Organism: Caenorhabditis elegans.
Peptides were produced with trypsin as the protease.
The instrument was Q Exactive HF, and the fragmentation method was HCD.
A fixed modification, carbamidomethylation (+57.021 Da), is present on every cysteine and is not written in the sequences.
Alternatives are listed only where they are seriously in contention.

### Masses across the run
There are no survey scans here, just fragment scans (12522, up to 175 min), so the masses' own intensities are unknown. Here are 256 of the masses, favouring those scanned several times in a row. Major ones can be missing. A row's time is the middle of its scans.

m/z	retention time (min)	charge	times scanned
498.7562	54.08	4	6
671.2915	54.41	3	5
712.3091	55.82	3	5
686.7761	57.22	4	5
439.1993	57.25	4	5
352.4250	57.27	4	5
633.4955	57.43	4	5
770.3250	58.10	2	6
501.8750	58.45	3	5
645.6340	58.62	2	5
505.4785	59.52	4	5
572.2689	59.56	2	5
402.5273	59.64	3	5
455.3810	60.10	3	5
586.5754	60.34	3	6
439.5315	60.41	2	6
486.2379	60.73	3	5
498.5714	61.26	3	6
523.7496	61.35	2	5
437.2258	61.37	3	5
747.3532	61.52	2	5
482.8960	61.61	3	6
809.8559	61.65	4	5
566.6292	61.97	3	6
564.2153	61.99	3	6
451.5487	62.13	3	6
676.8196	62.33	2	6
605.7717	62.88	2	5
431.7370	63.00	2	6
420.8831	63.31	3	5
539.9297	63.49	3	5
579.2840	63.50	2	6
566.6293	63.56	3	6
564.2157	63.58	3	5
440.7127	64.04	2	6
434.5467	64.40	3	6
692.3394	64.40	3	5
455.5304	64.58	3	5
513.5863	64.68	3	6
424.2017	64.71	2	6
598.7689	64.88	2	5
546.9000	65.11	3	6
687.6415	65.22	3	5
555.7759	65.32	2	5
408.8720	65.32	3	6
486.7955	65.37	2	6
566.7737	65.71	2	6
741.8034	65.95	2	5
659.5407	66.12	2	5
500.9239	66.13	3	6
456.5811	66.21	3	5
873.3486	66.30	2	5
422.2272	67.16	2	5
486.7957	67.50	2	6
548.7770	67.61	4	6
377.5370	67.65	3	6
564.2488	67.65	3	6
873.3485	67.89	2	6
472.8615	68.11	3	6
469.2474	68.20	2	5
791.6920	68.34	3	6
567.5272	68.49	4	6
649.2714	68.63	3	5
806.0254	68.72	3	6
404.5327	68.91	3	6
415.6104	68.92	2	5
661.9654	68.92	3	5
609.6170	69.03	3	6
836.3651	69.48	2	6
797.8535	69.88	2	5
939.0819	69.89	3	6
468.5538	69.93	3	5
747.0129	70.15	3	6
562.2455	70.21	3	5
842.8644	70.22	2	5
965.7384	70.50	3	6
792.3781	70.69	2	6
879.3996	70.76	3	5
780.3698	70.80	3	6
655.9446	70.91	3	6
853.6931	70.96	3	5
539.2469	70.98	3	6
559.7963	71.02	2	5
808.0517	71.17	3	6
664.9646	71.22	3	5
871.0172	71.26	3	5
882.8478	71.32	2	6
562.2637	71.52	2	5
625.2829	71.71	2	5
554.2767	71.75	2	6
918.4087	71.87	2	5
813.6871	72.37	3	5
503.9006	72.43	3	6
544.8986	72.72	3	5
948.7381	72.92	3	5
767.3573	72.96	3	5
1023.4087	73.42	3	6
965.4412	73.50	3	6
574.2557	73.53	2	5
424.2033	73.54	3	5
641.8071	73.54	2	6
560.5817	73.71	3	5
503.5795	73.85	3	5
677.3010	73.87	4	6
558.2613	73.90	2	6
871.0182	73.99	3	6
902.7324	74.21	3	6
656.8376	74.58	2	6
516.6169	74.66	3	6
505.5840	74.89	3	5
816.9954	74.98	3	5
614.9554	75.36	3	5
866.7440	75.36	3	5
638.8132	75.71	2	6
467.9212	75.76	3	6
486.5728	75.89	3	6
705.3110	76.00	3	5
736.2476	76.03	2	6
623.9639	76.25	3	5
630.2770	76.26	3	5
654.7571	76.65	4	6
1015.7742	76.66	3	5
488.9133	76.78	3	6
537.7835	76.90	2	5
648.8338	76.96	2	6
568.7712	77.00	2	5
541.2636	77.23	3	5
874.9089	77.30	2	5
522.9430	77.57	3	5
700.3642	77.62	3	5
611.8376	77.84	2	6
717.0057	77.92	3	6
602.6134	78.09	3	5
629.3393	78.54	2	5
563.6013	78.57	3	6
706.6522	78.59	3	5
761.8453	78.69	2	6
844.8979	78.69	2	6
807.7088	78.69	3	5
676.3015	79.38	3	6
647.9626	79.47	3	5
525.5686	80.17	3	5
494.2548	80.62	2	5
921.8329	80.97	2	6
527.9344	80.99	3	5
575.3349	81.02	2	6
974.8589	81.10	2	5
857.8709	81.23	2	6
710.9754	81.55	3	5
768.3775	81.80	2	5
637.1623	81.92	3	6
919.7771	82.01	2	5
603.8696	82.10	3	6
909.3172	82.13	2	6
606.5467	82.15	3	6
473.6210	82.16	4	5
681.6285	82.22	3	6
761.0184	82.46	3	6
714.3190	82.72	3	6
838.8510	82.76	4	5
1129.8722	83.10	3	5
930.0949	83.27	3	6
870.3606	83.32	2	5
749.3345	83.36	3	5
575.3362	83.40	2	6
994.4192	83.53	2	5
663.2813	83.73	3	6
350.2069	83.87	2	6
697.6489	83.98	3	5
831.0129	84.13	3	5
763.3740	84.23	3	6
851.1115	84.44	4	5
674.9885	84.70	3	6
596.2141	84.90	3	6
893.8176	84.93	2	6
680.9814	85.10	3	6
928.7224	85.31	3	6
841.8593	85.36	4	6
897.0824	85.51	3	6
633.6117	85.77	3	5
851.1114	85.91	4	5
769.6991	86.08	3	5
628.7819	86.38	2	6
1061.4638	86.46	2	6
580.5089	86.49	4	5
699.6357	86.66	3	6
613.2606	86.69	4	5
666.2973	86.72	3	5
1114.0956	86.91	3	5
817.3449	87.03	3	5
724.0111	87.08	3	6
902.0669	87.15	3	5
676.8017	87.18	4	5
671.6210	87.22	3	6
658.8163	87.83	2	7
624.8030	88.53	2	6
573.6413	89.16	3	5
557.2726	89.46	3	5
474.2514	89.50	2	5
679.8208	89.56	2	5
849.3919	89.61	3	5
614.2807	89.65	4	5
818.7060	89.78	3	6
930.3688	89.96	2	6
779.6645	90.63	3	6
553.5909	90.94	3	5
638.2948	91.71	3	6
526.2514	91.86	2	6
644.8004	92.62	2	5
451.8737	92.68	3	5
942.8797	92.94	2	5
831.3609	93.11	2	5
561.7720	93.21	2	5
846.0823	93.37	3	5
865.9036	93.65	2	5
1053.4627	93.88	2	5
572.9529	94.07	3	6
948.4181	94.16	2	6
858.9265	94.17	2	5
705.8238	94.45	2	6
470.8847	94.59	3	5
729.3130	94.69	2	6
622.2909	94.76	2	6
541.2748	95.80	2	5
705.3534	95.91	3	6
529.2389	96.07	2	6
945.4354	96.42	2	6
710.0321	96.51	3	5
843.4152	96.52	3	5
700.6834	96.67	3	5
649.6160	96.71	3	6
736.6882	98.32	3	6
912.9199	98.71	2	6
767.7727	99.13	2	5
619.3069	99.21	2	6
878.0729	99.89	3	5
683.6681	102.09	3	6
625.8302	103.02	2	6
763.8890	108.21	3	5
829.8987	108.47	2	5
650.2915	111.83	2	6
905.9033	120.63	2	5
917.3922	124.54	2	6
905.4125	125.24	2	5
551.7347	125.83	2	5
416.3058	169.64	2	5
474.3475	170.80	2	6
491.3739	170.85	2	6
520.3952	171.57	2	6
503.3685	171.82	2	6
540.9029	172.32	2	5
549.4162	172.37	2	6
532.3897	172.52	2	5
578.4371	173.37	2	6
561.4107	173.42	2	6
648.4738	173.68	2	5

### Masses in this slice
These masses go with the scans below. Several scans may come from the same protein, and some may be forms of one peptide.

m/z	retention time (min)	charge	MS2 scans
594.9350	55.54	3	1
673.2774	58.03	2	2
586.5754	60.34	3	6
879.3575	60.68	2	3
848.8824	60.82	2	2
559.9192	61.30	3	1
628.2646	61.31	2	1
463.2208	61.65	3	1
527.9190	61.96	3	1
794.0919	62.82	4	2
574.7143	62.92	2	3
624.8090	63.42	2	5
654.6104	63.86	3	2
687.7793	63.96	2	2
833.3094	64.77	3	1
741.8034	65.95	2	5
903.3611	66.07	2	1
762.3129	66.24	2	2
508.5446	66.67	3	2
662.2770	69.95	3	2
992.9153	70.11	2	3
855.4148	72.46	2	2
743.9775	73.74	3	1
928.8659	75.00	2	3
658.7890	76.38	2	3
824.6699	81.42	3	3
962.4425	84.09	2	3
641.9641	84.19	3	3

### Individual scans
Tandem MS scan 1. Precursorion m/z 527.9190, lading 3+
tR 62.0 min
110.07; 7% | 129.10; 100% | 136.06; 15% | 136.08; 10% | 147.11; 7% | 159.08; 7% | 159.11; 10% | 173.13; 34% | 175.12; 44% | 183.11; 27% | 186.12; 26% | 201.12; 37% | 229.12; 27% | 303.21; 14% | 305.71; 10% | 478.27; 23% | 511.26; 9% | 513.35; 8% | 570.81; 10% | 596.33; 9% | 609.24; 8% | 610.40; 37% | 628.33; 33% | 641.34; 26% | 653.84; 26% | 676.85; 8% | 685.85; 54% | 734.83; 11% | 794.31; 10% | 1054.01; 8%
Ranked matches:
- LDDSARM(+15.99)S(+79.97)PPLKR, 65%
- LDDS(+79.97)ARM(+15.99)SPPLKR, 30%
The peaks do not settle the modification site.
Protein: Isoform b of Helicase ssl-1 (ssl-1, Q9NEL2-2) (or a close relative)
Annotated peaks, taking the likeliest candidate: y1 = 175.12; y2 = 303.21; y4 = 513.35; y5 = 610.40; y5++ = 305.71; y12++ = 734.83; b2 = 229.12; y10-H3PO4++ = 570.81; y11-H3PO4++ = 628.33; y12-H3PO4++ = 685.85; a2 = 201.12; internal SA = 159.08

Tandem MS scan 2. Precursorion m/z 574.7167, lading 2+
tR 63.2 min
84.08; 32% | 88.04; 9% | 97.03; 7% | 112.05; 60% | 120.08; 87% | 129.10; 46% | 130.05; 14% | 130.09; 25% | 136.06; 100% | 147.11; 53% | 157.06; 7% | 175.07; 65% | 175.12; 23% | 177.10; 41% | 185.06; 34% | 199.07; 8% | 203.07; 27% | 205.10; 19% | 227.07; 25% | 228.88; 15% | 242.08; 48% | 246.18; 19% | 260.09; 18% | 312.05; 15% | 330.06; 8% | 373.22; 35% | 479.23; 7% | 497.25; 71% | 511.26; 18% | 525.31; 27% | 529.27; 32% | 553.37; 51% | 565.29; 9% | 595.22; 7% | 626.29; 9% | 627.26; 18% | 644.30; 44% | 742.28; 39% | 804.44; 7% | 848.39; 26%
Ranked matches:
- DSGFDSS(+79.97)PTR, 75%
- DSGFDS(+79.97)SPTR, 15%
The peaks do not settle the modification site.
Protein: Guanylate kinase (magi-1, C1P633)
Annotated peaks, taking the likeliest candidate: y1 = 175.12; y3 = 373.22; y5 = 627.26; y6 = 742.28; b2 = 203.07; b3 = 260.09; y5-H3PO4 = 529.27; y6-H3PO4 = 644.30; y8-H3PO4 = 848.39; b2-H2O = 185.06; b3-H2O = 242.08; a1 = 88.04; a2 = 175.07; internal GF-CO = 177.10; internal GF = 205.10; immonium F = 120.08

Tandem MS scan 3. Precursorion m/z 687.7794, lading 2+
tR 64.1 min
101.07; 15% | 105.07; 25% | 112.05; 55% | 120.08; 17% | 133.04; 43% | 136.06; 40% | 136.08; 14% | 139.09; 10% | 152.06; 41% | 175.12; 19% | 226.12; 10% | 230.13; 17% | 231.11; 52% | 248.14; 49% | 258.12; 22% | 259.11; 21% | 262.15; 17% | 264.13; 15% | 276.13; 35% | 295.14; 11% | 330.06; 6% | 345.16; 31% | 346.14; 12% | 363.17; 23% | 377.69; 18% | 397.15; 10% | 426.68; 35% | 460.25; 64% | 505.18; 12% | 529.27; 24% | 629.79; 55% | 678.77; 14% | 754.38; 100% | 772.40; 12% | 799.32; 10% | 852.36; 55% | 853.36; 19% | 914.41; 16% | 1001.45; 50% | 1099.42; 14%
Ranked matches:
- QFSCPQS(+79.97)PTSR, 99%
Protein: WW domain-binding protein 11 (CELE_H28G03.2, H2L0D2)
Annotated peaks: y1 = 175.12; y2 = 262.15; y4 = 460.25; y7 = 852.36; y7++ = 426.68; y9 = 1099.42; b2 = 276.13; b3 = 363.17; y5-H3PO4 = 529.27; y7-H3PO4 = 754.38; y7-H3PO4++ = 377.69; y8-H3PO4 = 914.41; y9-H3PO4 = 1001.45; b2-H2O = 258.12; b2-NH3 = 259.11; b3-H2O = 345.16; b3-NH3 = 346.14; b4-H2O = 505.18; a1 = 101.07; a2 = 248.14; precursor-H2O++ = 678.77; internal PQ = 226.12; immonium F = 120.08; immonium C(cam) = 133.04

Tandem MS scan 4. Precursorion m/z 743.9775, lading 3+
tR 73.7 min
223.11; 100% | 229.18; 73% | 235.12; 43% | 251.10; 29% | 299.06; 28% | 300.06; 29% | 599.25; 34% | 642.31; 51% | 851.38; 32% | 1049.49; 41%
Ranked matches:
- SYT(+79.97)PTMADPHSDSSAASTAPR, 40%
- SY(+79.97)TPTMADPHSDSSAASTAPR, 15%
- anything else, 45%
The peaks do not settle the modification site.
Protein: Protein unc-80 (unc-80, Q9XV66), if the peptide is right
Annotated peaks, taking the likeliest candidate: y11 = 1049.49; y13++ = 642.31; y17++ = 851.38; b2 = 251.10; a2 = 223.11; internal PH = 235.12

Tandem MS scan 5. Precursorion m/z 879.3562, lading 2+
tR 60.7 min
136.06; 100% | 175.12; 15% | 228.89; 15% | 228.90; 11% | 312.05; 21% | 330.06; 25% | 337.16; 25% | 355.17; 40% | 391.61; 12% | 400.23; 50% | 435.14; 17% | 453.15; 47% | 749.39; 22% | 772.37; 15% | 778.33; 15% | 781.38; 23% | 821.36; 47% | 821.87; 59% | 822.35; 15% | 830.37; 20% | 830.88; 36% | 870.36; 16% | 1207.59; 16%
Ranked matches:
- ERS(+79.97)PPSM(+15.99)VPNS(+79.97)PQR, 85%
- anything else, 15%
Protein: Branchpoint-bridging protein (sfa-1, G5EF97)
Annotated peaks: y1 = 175.12; y3 = 400.23; y6 = 778.33; b3 = 453.15; y11-H3PO4 = 1207.59; b3-H3PO4 = 355.17; b3-H2O = 435.14; precursor-H3PO4++ = 830.37; precursor-H2O++ = 870.36; precursor-H3PO4++ isotope = 830.88

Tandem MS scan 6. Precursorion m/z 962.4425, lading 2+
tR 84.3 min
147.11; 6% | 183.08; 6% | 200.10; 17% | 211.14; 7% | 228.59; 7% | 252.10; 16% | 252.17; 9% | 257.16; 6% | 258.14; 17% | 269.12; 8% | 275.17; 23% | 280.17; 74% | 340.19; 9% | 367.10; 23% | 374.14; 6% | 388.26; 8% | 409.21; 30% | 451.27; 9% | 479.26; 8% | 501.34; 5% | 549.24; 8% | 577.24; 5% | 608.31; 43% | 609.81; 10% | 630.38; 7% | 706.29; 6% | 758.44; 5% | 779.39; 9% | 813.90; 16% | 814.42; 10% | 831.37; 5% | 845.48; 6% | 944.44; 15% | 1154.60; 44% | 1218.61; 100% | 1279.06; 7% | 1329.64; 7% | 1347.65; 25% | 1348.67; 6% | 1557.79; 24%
Ranked matches:
- AQS(+79.97)PIEPM(+15.99)ESQELIQK, 99%
Protein: Kettin homolog (ketn-1, V6CLP5)
Annotated peaks: y1 = 147.11; y2 = 275.17; y3 = 388.26; y4 = 501.34; y5 = 630.38; y6 = 758.44; y7 = 845.48; y10 = 1218.61; y10++ = 609.81; y11 = 1347.65; y13 = 1557.79; y13++ = 779.39; b2 = 200.10; b3 = 367.10; b5 = 577.24; b6 = 706.29; y2-H2O = 257.16; y2-NH3 = 258.14; y10-CH4SO = 1154.60; y11-H2O = 1329.64; y14-H3PO4++ = 813.90; b2-NH3 = 183.08; b3-H3PO4 = 269.12; b5-H3PO4 = 479.26; b6-H3PO4 = 608.31; a5 = 549.24; internal PI = 211.14; internal PIE = 340.19; internal EPM(+15.99) = 374.14

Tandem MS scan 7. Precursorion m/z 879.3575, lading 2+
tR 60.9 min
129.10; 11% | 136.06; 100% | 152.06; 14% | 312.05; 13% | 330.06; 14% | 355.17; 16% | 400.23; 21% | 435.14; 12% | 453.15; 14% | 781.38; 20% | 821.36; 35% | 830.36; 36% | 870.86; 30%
Ranked matches:
- ERS(+79.97)PPSM(+15.99)VPNS(+79.97)PQR, 50%
- ERS(+79.97)PPS(+79.97)M(+15.99)VPNSPQR, 10%
- anything else, 40%
The peaks do not settle the modification site.
Protein: Branchpoint-bridging protein (sfa-1, G5EF97), if the peptide is right
Annotated peaks, taking the likeliest candidate: y3 = 400.23; b3 = 453.15; b3-H3PO4 = 355.17; b3-H2O = 435.14; precursor-H3PO4++ = 830.36; precursor-NH3++ = 870.86

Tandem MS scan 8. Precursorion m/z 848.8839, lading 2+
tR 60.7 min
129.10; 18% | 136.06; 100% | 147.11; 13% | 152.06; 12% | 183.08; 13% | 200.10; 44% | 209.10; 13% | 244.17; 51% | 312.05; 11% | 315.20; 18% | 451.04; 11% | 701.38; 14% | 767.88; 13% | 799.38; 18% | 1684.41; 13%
Ranked matches:
- AQNSLNNSS(+79.97)PTSTAPK, 65%
- AQNSLNNS(+79.97)SPTSTAPK, 15%
- AQNS(+79.97)LNNSSPTSTAPK, 5%
The peaks do not settle the modification site.
Protein: WW domain-binding protein 11 (CELE_H28G03.2, H2L0D2)
Annotated peaks, taking the likeliest candidate: y1 = 147.11; y2 = 244.17; y3 = 315.20; y7 = 701.38; b2 = 200.10; y1-H2O = 129.10; b2-NH3 = 183.08

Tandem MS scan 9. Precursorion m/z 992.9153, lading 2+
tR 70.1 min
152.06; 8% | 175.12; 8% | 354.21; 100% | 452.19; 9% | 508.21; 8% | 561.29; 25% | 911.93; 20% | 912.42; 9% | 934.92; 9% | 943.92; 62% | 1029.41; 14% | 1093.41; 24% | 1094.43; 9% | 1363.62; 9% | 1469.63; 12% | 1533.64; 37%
Ranked matches:
- KAAT(+79.97)PTLEPDEEDAM(+15.99)DR, 90%
Protein: Putative stoned B-like protein (unc-41, P90761)
Annotated peaks: y1 = 175.12; y4 = 508.21; y9 = 1093.41; y13 = 1533.64; b4 = 452.19; y9-CH4SO = 1029.41; y13-CH4SO = 1469.63; b4-H3PO4 = 354.21; precursor-H3PO4++ = 943.92

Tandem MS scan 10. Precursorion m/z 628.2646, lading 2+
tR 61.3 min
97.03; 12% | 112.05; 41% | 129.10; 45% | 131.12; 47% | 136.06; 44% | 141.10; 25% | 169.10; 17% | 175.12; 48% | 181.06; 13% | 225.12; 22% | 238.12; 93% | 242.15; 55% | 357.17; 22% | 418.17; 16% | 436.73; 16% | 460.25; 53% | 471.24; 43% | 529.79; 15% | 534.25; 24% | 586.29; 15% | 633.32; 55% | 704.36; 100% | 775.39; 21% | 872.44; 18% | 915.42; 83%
Ranked matches:
- ESS(+79.97)PAAVETER, 95%
- ES(+79.97)SPAAVETER, 5%
The peaks do not settle the modification site.
Protein: MADF domain-containing protein (lido-15, Q9TZ87)
Annotated peaks, taking the likeliest candidate: y1 = 175.12; y4 = 534.25; y5 = 633.32; y6 = 704.36; y7 = 775.39; y8 = 872.44; y8++ = 436.73; y9-H3PO4++ = 471.24; internal AAV = 242.15

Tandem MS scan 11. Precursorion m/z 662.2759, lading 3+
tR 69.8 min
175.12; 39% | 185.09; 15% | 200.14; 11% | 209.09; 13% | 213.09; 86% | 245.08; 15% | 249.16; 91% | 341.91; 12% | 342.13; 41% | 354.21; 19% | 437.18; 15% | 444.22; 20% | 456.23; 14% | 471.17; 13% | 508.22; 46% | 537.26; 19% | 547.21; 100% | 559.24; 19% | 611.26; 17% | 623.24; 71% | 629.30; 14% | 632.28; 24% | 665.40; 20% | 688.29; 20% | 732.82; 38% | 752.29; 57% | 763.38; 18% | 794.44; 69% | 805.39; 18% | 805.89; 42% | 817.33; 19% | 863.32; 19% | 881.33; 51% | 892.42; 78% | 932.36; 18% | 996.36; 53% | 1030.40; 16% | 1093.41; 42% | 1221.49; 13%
Same neutral mass as scan 9, in a different charge state and at about the same time. Recurring here: that scan's y1, y4 and y9.
Ranked matches:
- KAAT(+79.97)PTLEPDEEDAM(+15.99)DR, 98%
Protein: Putative stoned B-like protein (unc-41, P90761)
Annotated peaks: y1 = 175.12; y3 = 437.18; y4 = 508.22; y5 = 623.24; y6 = 752.29; y7 = 881.33; y8 = 996.36; y9 = 1093.41; y9++ = 547.21; b2 = 200.14; b7 = 763.38; b8 = 892.42; y4-CH4SO = 444.22; y5-CH4SO = 559.24; y6-CH4SO = 688.29; y7-CH4SO = 817.33; y7-H2O = 863.32; y8-CH4SO = 932.36; b4-H3PO4 = 354.21; b6-H2O = 632.28; b7-H3PO4 = 665.40; b8-H3PO4 = 794.44; internal PD-CO = 185.09; internal PD = 213.09; internal DE = 245.08; internal EPD = 342.13; internal EPDE = 471.17

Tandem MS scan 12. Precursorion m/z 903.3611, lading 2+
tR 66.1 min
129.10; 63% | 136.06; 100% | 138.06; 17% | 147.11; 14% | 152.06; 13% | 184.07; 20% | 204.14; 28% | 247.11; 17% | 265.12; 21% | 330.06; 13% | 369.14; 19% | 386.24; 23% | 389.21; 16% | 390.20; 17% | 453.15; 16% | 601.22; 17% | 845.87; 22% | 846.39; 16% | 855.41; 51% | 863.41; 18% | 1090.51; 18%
Ranked matches:
- ERS(+79.97)PS(+79.97)PEPVYDANGK, 85%
- anything else, 15%
Protein: Branchpoint-bridging protein (sfa-1, G5EF97)
Annotated peaks: y1 = 147.11; y2 = 204.14; y4 = 389.21; y8 = 863.41; b3 = 453.15; y1-H2O = 129.10; y8-NH3 = 846.39

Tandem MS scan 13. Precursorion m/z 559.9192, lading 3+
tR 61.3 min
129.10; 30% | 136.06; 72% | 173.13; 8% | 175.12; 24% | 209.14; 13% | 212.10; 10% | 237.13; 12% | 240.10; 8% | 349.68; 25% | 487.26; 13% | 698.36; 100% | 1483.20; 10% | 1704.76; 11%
Ranked matches:
- ERS(+79.97)PPSM(+15.99)VPNSPQR, 45%
- ERSPPS(+79.97)M(+15.99)VPNSPQR, 15%
- anything else, 40%
The peaks do not settle the modification site.
Protein: Branchpoint-bridging protein (sfa-1, G5EF97), if the peptide is right
Annotated peaks, taking the likeliest candidate: y1 = 175.12; y4 = 487.26; y6 = 698.36; y6++ = 349.68; internal PN = 212.10

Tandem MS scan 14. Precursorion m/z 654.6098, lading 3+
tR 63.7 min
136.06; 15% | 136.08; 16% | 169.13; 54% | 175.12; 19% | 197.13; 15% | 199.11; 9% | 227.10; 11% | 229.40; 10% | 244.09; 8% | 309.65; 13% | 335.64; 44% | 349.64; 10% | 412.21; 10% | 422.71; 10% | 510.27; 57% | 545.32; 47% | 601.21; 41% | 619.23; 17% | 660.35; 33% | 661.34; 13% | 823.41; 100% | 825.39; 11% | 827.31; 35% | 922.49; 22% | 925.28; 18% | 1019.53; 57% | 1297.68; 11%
Ranked matches:
- ERS(+79.97)PS(+79.97)PEPVYDANGKR, 90%
Protein: Branchpoint-bridging protein (sfa-1, G5EF97)
Annotated peaks: y1 = 175.12; y5 = 545.32; y6 = 660.35; y7 = 823.41; y7++ = 412.21; y9 = 1019.53; y9++ = 510.27; b5-H3PO4 = 619.23; b7-H2O = 925.28; internal PV-CO = 169.13; internal PV = 197.13; internal PE-CO = 199.11; internal PE = 227.10; immonium Y = 136.08

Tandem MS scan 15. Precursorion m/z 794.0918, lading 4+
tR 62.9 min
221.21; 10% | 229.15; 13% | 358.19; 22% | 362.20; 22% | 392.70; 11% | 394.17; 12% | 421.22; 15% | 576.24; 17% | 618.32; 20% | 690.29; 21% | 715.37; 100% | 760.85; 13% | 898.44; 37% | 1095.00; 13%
Ranked matches:
- DATCKNPTTSDFHTKEDQTGGS(+79.97)PGAQSQK, 90%
Protein: Protein unc-80 (unc-80, Q9XV66)
Annotated peaks: y3 = 362.20; y6 = 618.32; y7 = 715.37; y7++ = 358.19; b5 = 576.24; b6 = 690.29; b7++ = 394.17; y8-H3PO4++ = 392.70; y9-H3PO4++ = 421.22; y10-H3PO4 = 898.44

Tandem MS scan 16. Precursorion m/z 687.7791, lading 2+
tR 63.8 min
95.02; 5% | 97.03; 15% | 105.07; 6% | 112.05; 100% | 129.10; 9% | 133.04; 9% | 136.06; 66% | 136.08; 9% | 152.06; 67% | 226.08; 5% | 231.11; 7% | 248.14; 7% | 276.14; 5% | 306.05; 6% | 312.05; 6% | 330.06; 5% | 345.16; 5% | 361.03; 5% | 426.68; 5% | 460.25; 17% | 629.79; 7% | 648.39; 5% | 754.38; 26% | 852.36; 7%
Same precursor as scan 3 and at about the same time. Recurring here: that scan's b2, y4, y7 and y7++.
Ranked matches:
- QFSCPQS(+79.97)PTSR, 90%
Protein: WW domain-binding protein 11 (CELE_H28G03.2, H2L0D2)
Annotated peaks: y4 = 460.25; y7 = 852.36; y7++ = 426.68; b2 = 276.14; y7-H3PO4 = 754.38; b3-H2O = 345.16; a2 = 248.14; immonium C(cam) = 133.04

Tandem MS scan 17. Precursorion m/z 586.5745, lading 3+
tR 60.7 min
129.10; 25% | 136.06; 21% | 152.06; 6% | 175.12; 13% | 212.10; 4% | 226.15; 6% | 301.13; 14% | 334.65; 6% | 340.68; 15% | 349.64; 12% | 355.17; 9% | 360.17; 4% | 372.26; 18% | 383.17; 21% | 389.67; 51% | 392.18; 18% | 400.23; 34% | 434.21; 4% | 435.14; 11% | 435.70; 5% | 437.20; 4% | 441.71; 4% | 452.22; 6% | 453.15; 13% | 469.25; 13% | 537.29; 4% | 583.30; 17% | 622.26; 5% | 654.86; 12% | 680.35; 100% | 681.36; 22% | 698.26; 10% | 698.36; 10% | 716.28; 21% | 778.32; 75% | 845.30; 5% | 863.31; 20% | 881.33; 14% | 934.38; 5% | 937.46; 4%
The same neutral mass as scan 5, at another charge and at about the same time. Shared peaks include scan 5's b3, y1, y3 and y6.
Ranked matches:
- ERS(+79.97)PPSM(+15.99)VPNS(+79.97)PQR, 99%
Protein: Branchpoint-bridging protein (sfa-1, G5EF97)
Annotated peaks: y1 = 175.12; y3 = 400.23; y6 = 778.32; y6++ = 389.67; b3 = 453.15; b7 = 881.33; y4-H3PO4 = 469.25; y5-H3PO4 = 583.30; y6-H3PO4 = 680.35; y6-H3PO4++ = 340.68; b3-H3PO4 = 355.17; b3-H2O = 435.14; b4-H3PO4 = 452.22; b6-H2O = 716.28; b7-H2O = 863.31; b7-H3PO4++ = 392.18; b8-H3PO4++ = 441.71; internal PN = 212.10

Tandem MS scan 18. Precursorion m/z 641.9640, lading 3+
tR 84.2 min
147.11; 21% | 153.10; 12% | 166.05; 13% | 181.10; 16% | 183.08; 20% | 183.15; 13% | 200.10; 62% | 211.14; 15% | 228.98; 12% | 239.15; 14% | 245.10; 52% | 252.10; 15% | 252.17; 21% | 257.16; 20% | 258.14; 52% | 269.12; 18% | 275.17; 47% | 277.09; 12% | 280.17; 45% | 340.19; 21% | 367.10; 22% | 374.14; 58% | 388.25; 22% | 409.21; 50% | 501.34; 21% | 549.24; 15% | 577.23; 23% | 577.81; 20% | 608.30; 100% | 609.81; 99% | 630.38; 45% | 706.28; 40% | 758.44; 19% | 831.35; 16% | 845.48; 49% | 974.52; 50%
The same neutral mass as scan 6, in a different charge state and at about the same time. Shared peaks include scan 6's y1, y2, y3, y4, y5, y6, y7 and y10++.
Ranked matches:
- AQS(+79.97)PIEPM(+15.99)ESQELIQK, 99%
Protein: Kettin homolog (ketn-1, V6CLP5)
Annotated peaks: y1 = 147.11; y2 = 275.17; y3 = 388.25; y4 = 501.34; y5 = 630.38; y6 = 758.44; y7 = 845.48; y8 = 974.52; y10++ = 609.81; b2 = 200.10; b3 = 367.10; b5 = 577.23; b6 = 706.28; y2-H2O = 257.16; y2-NH3 = 258.14; y10-CH4SO++ = 577.81; b2-NH3 = 183.08; b3-H3PO4 = 269.12; b6-H3PO4 = 608.30; a5 = 549.24; internal PI-CO = 183.15; internal PI = 211.14; internal PM(+15.99) = 245.10; internal M(+15.99)E = 277.09; internal PIE = 340.19; internal EPM(+15.99) = 374.14

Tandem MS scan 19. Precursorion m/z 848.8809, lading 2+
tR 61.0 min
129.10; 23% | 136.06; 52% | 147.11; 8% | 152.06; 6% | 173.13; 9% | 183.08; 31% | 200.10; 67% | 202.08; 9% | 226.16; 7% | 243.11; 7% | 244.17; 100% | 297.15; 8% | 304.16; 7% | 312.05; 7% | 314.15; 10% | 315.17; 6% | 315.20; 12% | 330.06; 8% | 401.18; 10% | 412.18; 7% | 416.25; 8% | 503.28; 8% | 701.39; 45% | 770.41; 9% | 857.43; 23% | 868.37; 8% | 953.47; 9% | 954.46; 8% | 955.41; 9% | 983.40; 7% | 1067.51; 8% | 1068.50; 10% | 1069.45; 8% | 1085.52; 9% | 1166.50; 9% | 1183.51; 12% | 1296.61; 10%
Ranked matches:
- AQNSLNNSS(+79.97)PTSTAPK, 95%
Protein: WW domain-binding protein 11 (CELE_H28G03.2, H2L0D2)
Annotated peaks: y1 = 147.11; y2 = 244.17; y3 = 315.20; y4 = 416.25; y5 = 503.28; y7 = 701.39; y8 = 868.37; y9 = 955.41; y10 = 1069.45; y11 = 1183.51; b2 = 200.10; b3 = 314.15; b4 = 401.18; y1-H2O = 129.10; y2-H2O = 226.16; y8-H3PO4 = 770.41; y9-H3PO4 = 857.43; y11-H3PO4 = 1085.52; b2-NH3 = 183.08; internal NS = 202.08; internal QN = 243.11; internal NSL-H2O = 297.15; internal NSL = 315.17

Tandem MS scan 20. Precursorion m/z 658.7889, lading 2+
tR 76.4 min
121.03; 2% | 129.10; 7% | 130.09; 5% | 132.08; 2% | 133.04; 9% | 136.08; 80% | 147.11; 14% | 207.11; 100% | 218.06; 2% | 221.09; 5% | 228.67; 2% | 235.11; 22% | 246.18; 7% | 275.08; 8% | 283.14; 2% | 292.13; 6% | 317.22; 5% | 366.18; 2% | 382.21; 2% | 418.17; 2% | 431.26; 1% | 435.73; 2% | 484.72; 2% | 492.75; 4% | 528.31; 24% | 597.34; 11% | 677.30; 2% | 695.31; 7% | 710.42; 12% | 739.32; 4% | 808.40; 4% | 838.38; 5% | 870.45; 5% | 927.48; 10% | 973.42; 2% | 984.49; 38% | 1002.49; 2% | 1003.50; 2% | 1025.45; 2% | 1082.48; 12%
Ranked matches:
- AYGGCLS(+79.97)PNAVK, 99%
Protein: Large ribosomal subunit protein eL34 (rpl-34, A3QMC5)
Annotated peaks: y1 = 147.11; y2 = 246.18; y3 = 317.22; y4 = 431.26; y5 = 528.31; y6 = 695.31; y7 = 808.40; y8++ = 484.72; y9 = 1025.45; y10 = 1082.48; b2 = 235.11; b3 = 292.13; y1-H2O = 129.10; y1-NH3 = 130.09; y6-H3PO4 = 597.34; y6-H2O = 677.30; y7-H3PO4 = 710.42; y8-H3PO4 = 870.45; y8-H3PO4++ = 435.73; y9-H3PO4 = 927.48; y10-H3PO4 = 984.49; y10-H3PO4++ = 492.75; b10-H3PO4 = 973.42; a2 = 207.11; internal GC = 218.06; internal YG = 221.09; internal GGC = 275.08; internal PNA = 283.14; internal PNAV = 382.21; immonium C(cam) = 133.04; immonium Y = 136.08

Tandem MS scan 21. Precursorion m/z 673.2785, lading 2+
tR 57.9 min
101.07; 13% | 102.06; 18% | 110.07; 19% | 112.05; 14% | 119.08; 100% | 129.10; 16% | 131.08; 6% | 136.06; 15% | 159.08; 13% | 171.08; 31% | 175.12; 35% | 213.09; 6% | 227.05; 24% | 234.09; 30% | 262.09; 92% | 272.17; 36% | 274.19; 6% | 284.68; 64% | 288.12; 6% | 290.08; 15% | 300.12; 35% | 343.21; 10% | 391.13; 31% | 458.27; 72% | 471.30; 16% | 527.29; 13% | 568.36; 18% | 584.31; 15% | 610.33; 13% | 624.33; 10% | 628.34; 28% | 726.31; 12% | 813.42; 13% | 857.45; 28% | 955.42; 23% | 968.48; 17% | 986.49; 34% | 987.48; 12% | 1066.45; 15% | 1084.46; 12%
Ranked matches:
- TCETQTS(+79.97)PSVR, 95%
Protein: WW domain-containing protein (CELE_Y92H12BM.1, G4SNJ8)
Annotated peaks: y1 = 175.12; y2 = 274.19; y4 = 458.27; y6 = 726.31; y8 = 955.42; y9 = 1084.46; b2 = 262.09; b3 = 391.13; y3-H2O = 343.21; y5-H3PO4 = 527.29; y6-H3PO4 = 628.34; y8-H3PO4 = 857.45; y9-H3PO4 = 986.49; y9-H2O = 1066.45; a2 = 234.09; internal CE = 290.08; immonium Q = 101.07; immonium E = 102.06

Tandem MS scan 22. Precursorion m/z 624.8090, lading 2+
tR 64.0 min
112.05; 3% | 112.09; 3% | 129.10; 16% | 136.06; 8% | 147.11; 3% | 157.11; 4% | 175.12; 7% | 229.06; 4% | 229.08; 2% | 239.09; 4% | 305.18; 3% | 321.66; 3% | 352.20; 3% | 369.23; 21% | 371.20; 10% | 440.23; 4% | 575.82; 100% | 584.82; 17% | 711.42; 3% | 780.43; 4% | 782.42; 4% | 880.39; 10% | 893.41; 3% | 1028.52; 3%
Ranked matches:
- RVDS(+79.97)ASAIPPR, 90%
Protein: Putative stoned B-like protein (unc-41, P90761)
Annotated peaks: y1 = 175.12; y3 = 369.23; y7 = 711.42; b3 = 371.20; b8 = 880.39; y1-H2O = 157.11; y3-NH3 = 352.20; y8-H3PO4 = 780.43; b4-H3PO4 = 440.23; b8-H3PO4 = 782.42; precursor-H3PO4++ = 575.82; immonium R-NH3 = 112.09

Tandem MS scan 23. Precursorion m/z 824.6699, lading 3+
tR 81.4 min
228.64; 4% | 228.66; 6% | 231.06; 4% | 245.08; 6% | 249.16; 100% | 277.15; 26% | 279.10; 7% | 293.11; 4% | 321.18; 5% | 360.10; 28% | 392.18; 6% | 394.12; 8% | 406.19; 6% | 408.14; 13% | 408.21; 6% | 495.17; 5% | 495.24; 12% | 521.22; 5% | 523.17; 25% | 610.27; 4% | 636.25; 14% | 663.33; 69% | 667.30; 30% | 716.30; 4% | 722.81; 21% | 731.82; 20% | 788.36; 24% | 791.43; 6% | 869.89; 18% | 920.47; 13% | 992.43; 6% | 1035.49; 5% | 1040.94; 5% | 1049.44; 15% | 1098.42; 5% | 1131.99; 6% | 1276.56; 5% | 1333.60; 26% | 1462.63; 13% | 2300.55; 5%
Ranked matches:
- IYDDEYLEGGS(+79.97)DDEKPASSSSK, 99%
Protein: RNA helicase (C46F11.4, Q93382)
Annotated peaks: y3 = 321.18; y4 = 408.21; y5 = 495.24; y7 = 663.33; y8 = 791.43; y9 = 920.47; y10 = 1035.49; y14++ = 716.30; y20++ = 1098.42; b2 = 277.15; b3 = 392.18; b5 = 636.25; y12-H3PO4++ = 610.27; y13-H3PO4 = 1276.56; y14-H3PO4 = 1333.60; y14-H3PO4++ = 667.30; y15-H3PO4 = 1462.63; y15-H3PO4++ = 731.82; y16-H3PO4++ = 788.36; y17-H3PO4++ = 869.89; y20-H3PO4++ = 1049.44; a2 = 249.16; internal DD = 231.06; internal DE = 245.08; internal YD = 279.10; internal EY = 293.11; internal DDE = 360.10; internal YDD = 394.12; internal EYL = 406.19; internal DEY = 408.14; internal DEYL = 521.22; internal YDDE = 523.17

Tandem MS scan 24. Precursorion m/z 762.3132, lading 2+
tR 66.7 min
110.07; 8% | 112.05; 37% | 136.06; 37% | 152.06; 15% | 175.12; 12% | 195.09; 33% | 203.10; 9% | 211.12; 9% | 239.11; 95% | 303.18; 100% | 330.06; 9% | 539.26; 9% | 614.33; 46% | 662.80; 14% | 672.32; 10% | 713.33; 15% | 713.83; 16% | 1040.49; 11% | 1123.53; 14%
Ranked matches:
- THM(+15.99)DELS(+79.97)PVDQR, 99%
Protein: NAD(+) hydrolase tir-1 (tir-1, Q86DA5)
Annotated peaks: y1 = 175.12; y2 = 303.18; y5 = 614.33; b2 = 239.11; y9-H3PO4 = 1040.49; y11-H3PO4++ = 662.80; a2 = 211.12; precursor-H3PO4++ = 713.33; immonium H = 110.07; precursor-H3PO4++ isotope = 713.83

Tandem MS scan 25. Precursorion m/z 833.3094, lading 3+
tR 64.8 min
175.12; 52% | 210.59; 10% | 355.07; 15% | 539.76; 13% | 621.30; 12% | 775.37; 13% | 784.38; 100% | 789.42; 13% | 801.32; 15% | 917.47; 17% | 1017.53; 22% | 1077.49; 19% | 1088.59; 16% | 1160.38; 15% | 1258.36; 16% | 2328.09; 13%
Ranked matches:
- KEES(+79.97)DDDDEDYCQEEEVKR, 90%
Protein: Isoform b of Helicase ssl-1 (ssl-1, Q9NEL2-2)
Annotated peaks: y1 = 175.12; y6 = 789.42; y7 = 917.47; y8 = 1077.49; b10 = 1258.36; b10-H3PO4 = 1160.38

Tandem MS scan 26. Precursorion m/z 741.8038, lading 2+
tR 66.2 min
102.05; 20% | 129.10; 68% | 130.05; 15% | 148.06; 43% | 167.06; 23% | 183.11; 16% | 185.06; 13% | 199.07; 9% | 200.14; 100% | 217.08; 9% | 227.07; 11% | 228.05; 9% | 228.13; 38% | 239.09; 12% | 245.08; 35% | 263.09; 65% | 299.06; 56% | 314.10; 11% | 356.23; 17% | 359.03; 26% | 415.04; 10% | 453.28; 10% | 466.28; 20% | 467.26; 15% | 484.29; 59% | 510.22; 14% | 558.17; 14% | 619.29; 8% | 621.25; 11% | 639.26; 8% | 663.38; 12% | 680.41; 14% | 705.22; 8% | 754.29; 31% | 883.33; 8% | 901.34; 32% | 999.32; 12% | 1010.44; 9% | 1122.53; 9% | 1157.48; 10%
Ranked matches:
- NLKQPVT(+79.97)DDEDE, 99%
Protein: Uso1_p115_head domain-containing protein (uso-1, G5EGG0)
Annotated peaks: y1 = 148.06; y2 = 263.09; y8 = 999.32; b2 = 228.13; b3 = 356.23; b4 = 484.29; b6 = 680.41; y1-H2O = 130.05; y2-H2O = 245.08; y6-H3PO4 = 705.22; y8-H3PO4 = 901.34; b4-H2O = 466.28; b4-NH3 = 467.26; b6-NH3 = 663.38; b11-H3PO4++ = 619.29; a2 = 200.14; internal KQPV = 453.28; immonium E = 102.05

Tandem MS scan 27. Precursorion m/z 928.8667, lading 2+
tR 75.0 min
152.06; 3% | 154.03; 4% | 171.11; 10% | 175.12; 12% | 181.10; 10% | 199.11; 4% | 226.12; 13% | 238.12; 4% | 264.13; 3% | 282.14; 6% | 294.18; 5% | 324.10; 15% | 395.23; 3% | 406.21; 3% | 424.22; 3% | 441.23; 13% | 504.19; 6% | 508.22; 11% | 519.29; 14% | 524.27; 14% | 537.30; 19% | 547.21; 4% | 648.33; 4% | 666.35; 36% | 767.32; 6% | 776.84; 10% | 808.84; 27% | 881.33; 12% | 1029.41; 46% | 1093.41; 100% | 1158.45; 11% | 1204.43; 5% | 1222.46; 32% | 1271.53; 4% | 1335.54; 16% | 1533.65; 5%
Compared with scan 11, the neutral mass is about 128.09 Da lighter. Shared peaks include that scan's y1, y4, y7, y9 and y9++.
Ranked matches:
- AAT(+79.97)PTLEPDEEDAM(+15.99)DR, 99%
Protein: Putative stoned B-like protein (unc-41, P90761)
Annotated peaks: y1 = 175.12; y4 = 508.22; y7 = 881.33; y9 = 1093.41; y9++ = 547.21; y10 = 1222.46; y11 = 1335.54; y13 = 1533.65; y13++ = 767.32; b3 = 324.10; y9-CH4SO = 1029.41; y10-CH4SO = 1158.45; y10-H2O = 1204.43; y14-H3PO4++ = 808.84; b3-H3PO4 = 226.12; b5-H3PO4 = 424.22; b5-H2O = 504.19; b6-H3PO4 = 537.30; b7-H3PO4 = 666.35; internal PT-CO = 171.11; internal PT-H2O = 181.10; internal PT = 199.11; internal PTLE = 441.23

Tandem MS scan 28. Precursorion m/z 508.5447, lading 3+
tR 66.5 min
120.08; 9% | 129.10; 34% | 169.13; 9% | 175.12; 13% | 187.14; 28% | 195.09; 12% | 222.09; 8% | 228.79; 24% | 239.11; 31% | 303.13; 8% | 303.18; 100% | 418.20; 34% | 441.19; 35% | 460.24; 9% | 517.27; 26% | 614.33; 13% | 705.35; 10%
The same neutral mass as scan 24, at another charge and at about the same time. The peaks in common include that scan's b2, y1, y2 and y5.
Ranked matches:
- THM(+15.99)DELS(+79.97)PVDQR, 99%
Protein: NAD(+) hydrolase tir-1 (tir-1, Q86DA5)
Annotated peaks: y1 = 175.12; y2 = 303.18; y3 = 418.20; y4 = 517.27; y5 = 614.33; b2 = 239.11

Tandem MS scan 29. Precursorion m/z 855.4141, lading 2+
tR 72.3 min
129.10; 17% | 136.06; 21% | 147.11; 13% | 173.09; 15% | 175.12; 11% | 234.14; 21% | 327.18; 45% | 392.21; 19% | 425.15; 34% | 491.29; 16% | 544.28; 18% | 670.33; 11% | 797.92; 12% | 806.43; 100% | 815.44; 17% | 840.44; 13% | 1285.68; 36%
Ranked matches:
- SRT(+79.97)PVNQLQDVSASK, 80%
- S(+79.97)RTPVNQLQDVSASK, 10%
The peaks do not settle the modification site.
Protein: Kettin homolog (ketn-1, V6CLP5)
Annotated peaks, taking the likeliest candidate: y1 = 147.11; y2 = 234.14; y4 = 392.21; y5 = 491.29; y12 = 1285.68; b3 = 425.15; y1-H2O = 129.10; b3-H3PO4 = 327.18; precursor-H3PO4++ = 806.43

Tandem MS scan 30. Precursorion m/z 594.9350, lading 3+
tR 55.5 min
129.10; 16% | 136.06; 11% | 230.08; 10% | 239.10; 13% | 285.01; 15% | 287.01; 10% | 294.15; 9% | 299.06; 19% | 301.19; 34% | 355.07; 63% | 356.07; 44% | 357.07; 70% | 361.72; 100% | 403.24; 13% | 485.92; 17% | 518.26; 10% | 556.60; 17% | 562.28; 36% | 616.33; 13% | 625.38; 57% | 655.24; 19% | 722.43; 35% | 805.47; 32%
Ranked matches:
- DNSHNSPQT(+79.97)PPKQPR, 90%
Protein: Regulation of longevity by E3 ubiquitin-protein ligase (rle-1, O45962)
Annotated peaks: y5 = 625.38; y6 = 722.43; y6++ = 361.72; b2 = 230.08; b6 = 655.24; y7-H3PO4 = 805.47; y7-H3PO4++ = 403.24; y11-H3PO4++ = 616.33; precursor-H3PO4+++ = 562.28

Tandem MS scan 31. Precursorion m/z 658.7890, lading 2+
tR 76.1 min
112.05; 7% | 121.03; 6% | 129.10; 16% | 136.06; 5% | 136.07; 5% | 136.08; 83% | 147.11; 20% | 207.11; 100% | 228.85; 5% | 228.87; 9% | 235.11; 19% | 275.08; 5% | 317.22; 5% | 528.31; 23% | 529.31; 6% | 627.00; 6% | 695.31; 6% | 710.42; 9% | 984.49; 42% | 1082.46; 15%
The same precursor as scan 20 and at about the same time. The peaks in common include that scan's b2, y1, y3, y5, y6 and y10.
Ranked matches:
- AYGGCLS(+79.97)PNAVK, 99%
Protein: Large ribosomal subunit protein eL34 (rpl-34, A3QMC5)
Annotated peaks: y1 = 147.11; y3 = 317.22; y5 = 528.31; y6 = 695.31; y10 = 1082.46; b2 = 235.11; y1-H2O = 129.10; y7-H3PO4 = 710.42; y10-H3PO4 = 984.49; a2 = 207.11; internal GGC = 275.08; immonium Y = 136.08

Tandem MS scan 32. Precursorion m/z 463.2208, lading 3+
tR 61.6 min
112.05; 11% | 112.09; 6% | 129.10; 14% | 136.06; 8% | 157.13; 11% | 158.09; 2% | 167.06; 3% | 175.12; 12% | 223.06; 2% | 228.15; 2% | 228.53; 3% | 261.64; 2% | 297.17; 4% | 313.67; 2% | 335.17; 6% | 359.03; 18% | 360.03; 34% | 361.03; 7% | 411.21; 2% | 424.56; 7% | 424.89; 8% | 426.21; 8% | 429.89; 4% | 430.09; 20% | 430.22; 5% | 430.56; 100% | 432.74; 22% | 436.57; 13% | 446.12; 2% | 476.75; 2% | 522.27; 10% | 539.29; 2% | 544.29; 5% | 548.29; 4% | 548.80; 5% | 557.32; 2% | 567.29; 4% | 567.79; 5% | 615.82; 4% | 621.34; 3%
Ranked matches:
- RAS(+79.97)ESRVPSYR, 99%
Protein: Protein unc-80 (unc-80, Q9XV66)
Annotated peaks: y1 = 175.12; y4 = 522.27; y4++ = 261.64; y5 = 621.34; y7++ = 432.74; b2 = 228.15; y1-NH3 = 158.09; y10-H3PO4++ = 567.29; b3-H3PO4 = 297.17; b4-H3PO4 = 426.21; b6-H3PO4++ = 335.17; b9-H3PO4++ = 476.75; precursor-H3PO4+++ = 430.56; immonium R-NH3 = 112.09; y10-H3PO4++ isotope = 567.79

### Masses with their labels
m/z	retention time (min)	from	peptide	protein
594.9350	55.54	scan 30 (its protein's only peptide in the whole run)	DNSHNSPQT(+79.97)PPKQPR	rle-1 (rests on one peptide)
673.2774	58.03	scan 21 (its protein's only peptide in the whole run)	TCETQTS(+79.97)PSVR	WW domain-containing protein (G4SNJ8) (rests on one peptide)
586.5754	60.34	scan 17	ERS(+79.97)PPSM(+15.99)VPNS(+79.97)PQR	sfa-1
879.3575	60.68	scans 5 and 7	ERS(+79.97)PPSM(+15.99)VPNS(+79.97)PQR	sfa-1
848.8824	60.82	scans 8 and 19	AQNSLNNSS(+79.97)PTSTAPK	WW domain-binding protein 11 (H2L0D2)
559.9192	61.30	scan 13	ERS(+79.97)PPSM(+15.99)VPNSPQR (only a guess)	sfa-1, if the peptide is right
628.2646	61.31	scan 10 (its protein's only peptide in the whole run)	ESS(+79.97)PAAVETER (site uncertain)	lido-15 (rests on one peptide)
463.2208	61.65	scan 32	RAS(+79.97)ESRVPSYR	unc-80
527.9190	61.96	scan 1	LDDSARM(+15.99)S(+79.97)PPLKR (site uncertain)	ssl-1 (or a close relative)
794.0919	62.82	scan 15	DATCKNPTTSDFHTKEDQTGGS(+79.97)PGAQSQK	unc-80
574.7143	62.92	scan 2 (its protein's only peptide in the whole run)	DSGFDSS(+79.97)PTR (site uncertain)	magi-1 (rests on one peptide)
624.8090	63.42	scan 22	RVDS(+79.97)ASAIPPR	unc-41
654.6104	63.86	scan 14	ERS(+79.97)PS(+79.97)PEPVYDANGKR	sfa-1
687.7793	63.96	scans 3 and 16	QFSCPQS(+79.97)PTSR	WW domain-binding protein 11 (H2L0D2)
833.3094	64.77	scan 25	KEES(+79.97)DDDDEDYCQEEEVKR	ssl-1
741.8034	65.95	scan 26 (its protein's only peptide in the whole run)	NLKQPVT(+79.97)DDEDE	uso-1 (rests on one peptide)
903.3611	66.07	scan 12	ERS(+79.97)PS(+79.97)PEPVYDANGK	sfa-1
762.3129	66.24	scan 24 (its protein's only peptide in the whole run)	THM(+15.99)DELS(+79.97)PVDQR	tir-1 (rests on one peptide)
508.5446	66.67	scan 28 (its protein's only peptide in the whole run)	THM(+15.99)DELS(+79.97)PVDQR	tir-1 (rests on one peptide)
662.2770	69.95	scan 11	KAAT(+79.97)PTLEPDEEDAM(+15.99)DR	unc-41
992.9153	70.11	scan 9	KAAT(+79.97)PTLEPDEEDAM(+15.99)DR	unc-41
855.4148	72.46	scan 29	SRT(+79.97)PVNQLQDVSASK (site uncertain)	ketn-1
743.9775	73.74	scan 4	SYT(+79.97)PTMADPHSDSSAASTAPR (only a guess)	unc-80, if the peptide is right
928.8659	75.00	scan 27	AAT(+79.97)PTLEPDEEDAM(+15.99)DR	unc-41
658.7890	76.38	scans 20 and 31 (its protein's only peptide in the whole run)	AYGGCLS(+79.97)PNAVK	rpl-34 (rests on one peptide)
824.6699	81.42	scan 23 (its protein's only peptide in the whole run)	IYDDEYLEGGS(+79.97)DDEKPASSSSK	C46F11.4 (rests on one peptide)
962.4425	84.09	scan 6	AQS(+79.97)PIEPM(+15.99)ESQELIQK	ketn-1
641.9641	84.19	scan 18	AQS(+79.97)PIEPM(+15.99)ESQELIQK	ketn-1

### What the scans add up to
- Scans 1 and 25: 2 peptides of Isoform b of Helicase ssl-1 (ssl-1, Q9NEL2-2). These scans cover residues 1019-1031 and 1606-1624 of its 1882 residues. 1 of the peptides could also come from a close relative.
- Scans 3, 8, 16 and 19: 2 peptides of WW domain-binding protein 11 (CELE_H28G03.2, H2L0D2). These scans cover residues 181-191 and 509-524 of its 548 residues.
- Scans 5, 12, 14 and 17: 3 peptides of Branchpoint-bridging protein (sfa-1, G5EF97). These scans cover residues 134-147 and 245-260 of its 699 residues. Scans 7 and 13 may belong here too.
- Scans 6, 18 and 29: 2 peptides of Kettin homolog (ketn-1, V6CLP5). These scans cover residues 920-934 and 4244-4259 of its 4963 residues.
- Scans 9, 11, 22 and 27: 3 peptides of Putative stoned B-like protein (unc-41, P90761). These scans cover residues 857-873 and 911-921 of its 1693 residues.
- Scans 15 and 32: 2 peptides of Protein unc-80 (unc-80, Q9XV66). These scans cover residues 853-863 and 933-961 of its 3263 residues. Scan 4 may belong here too.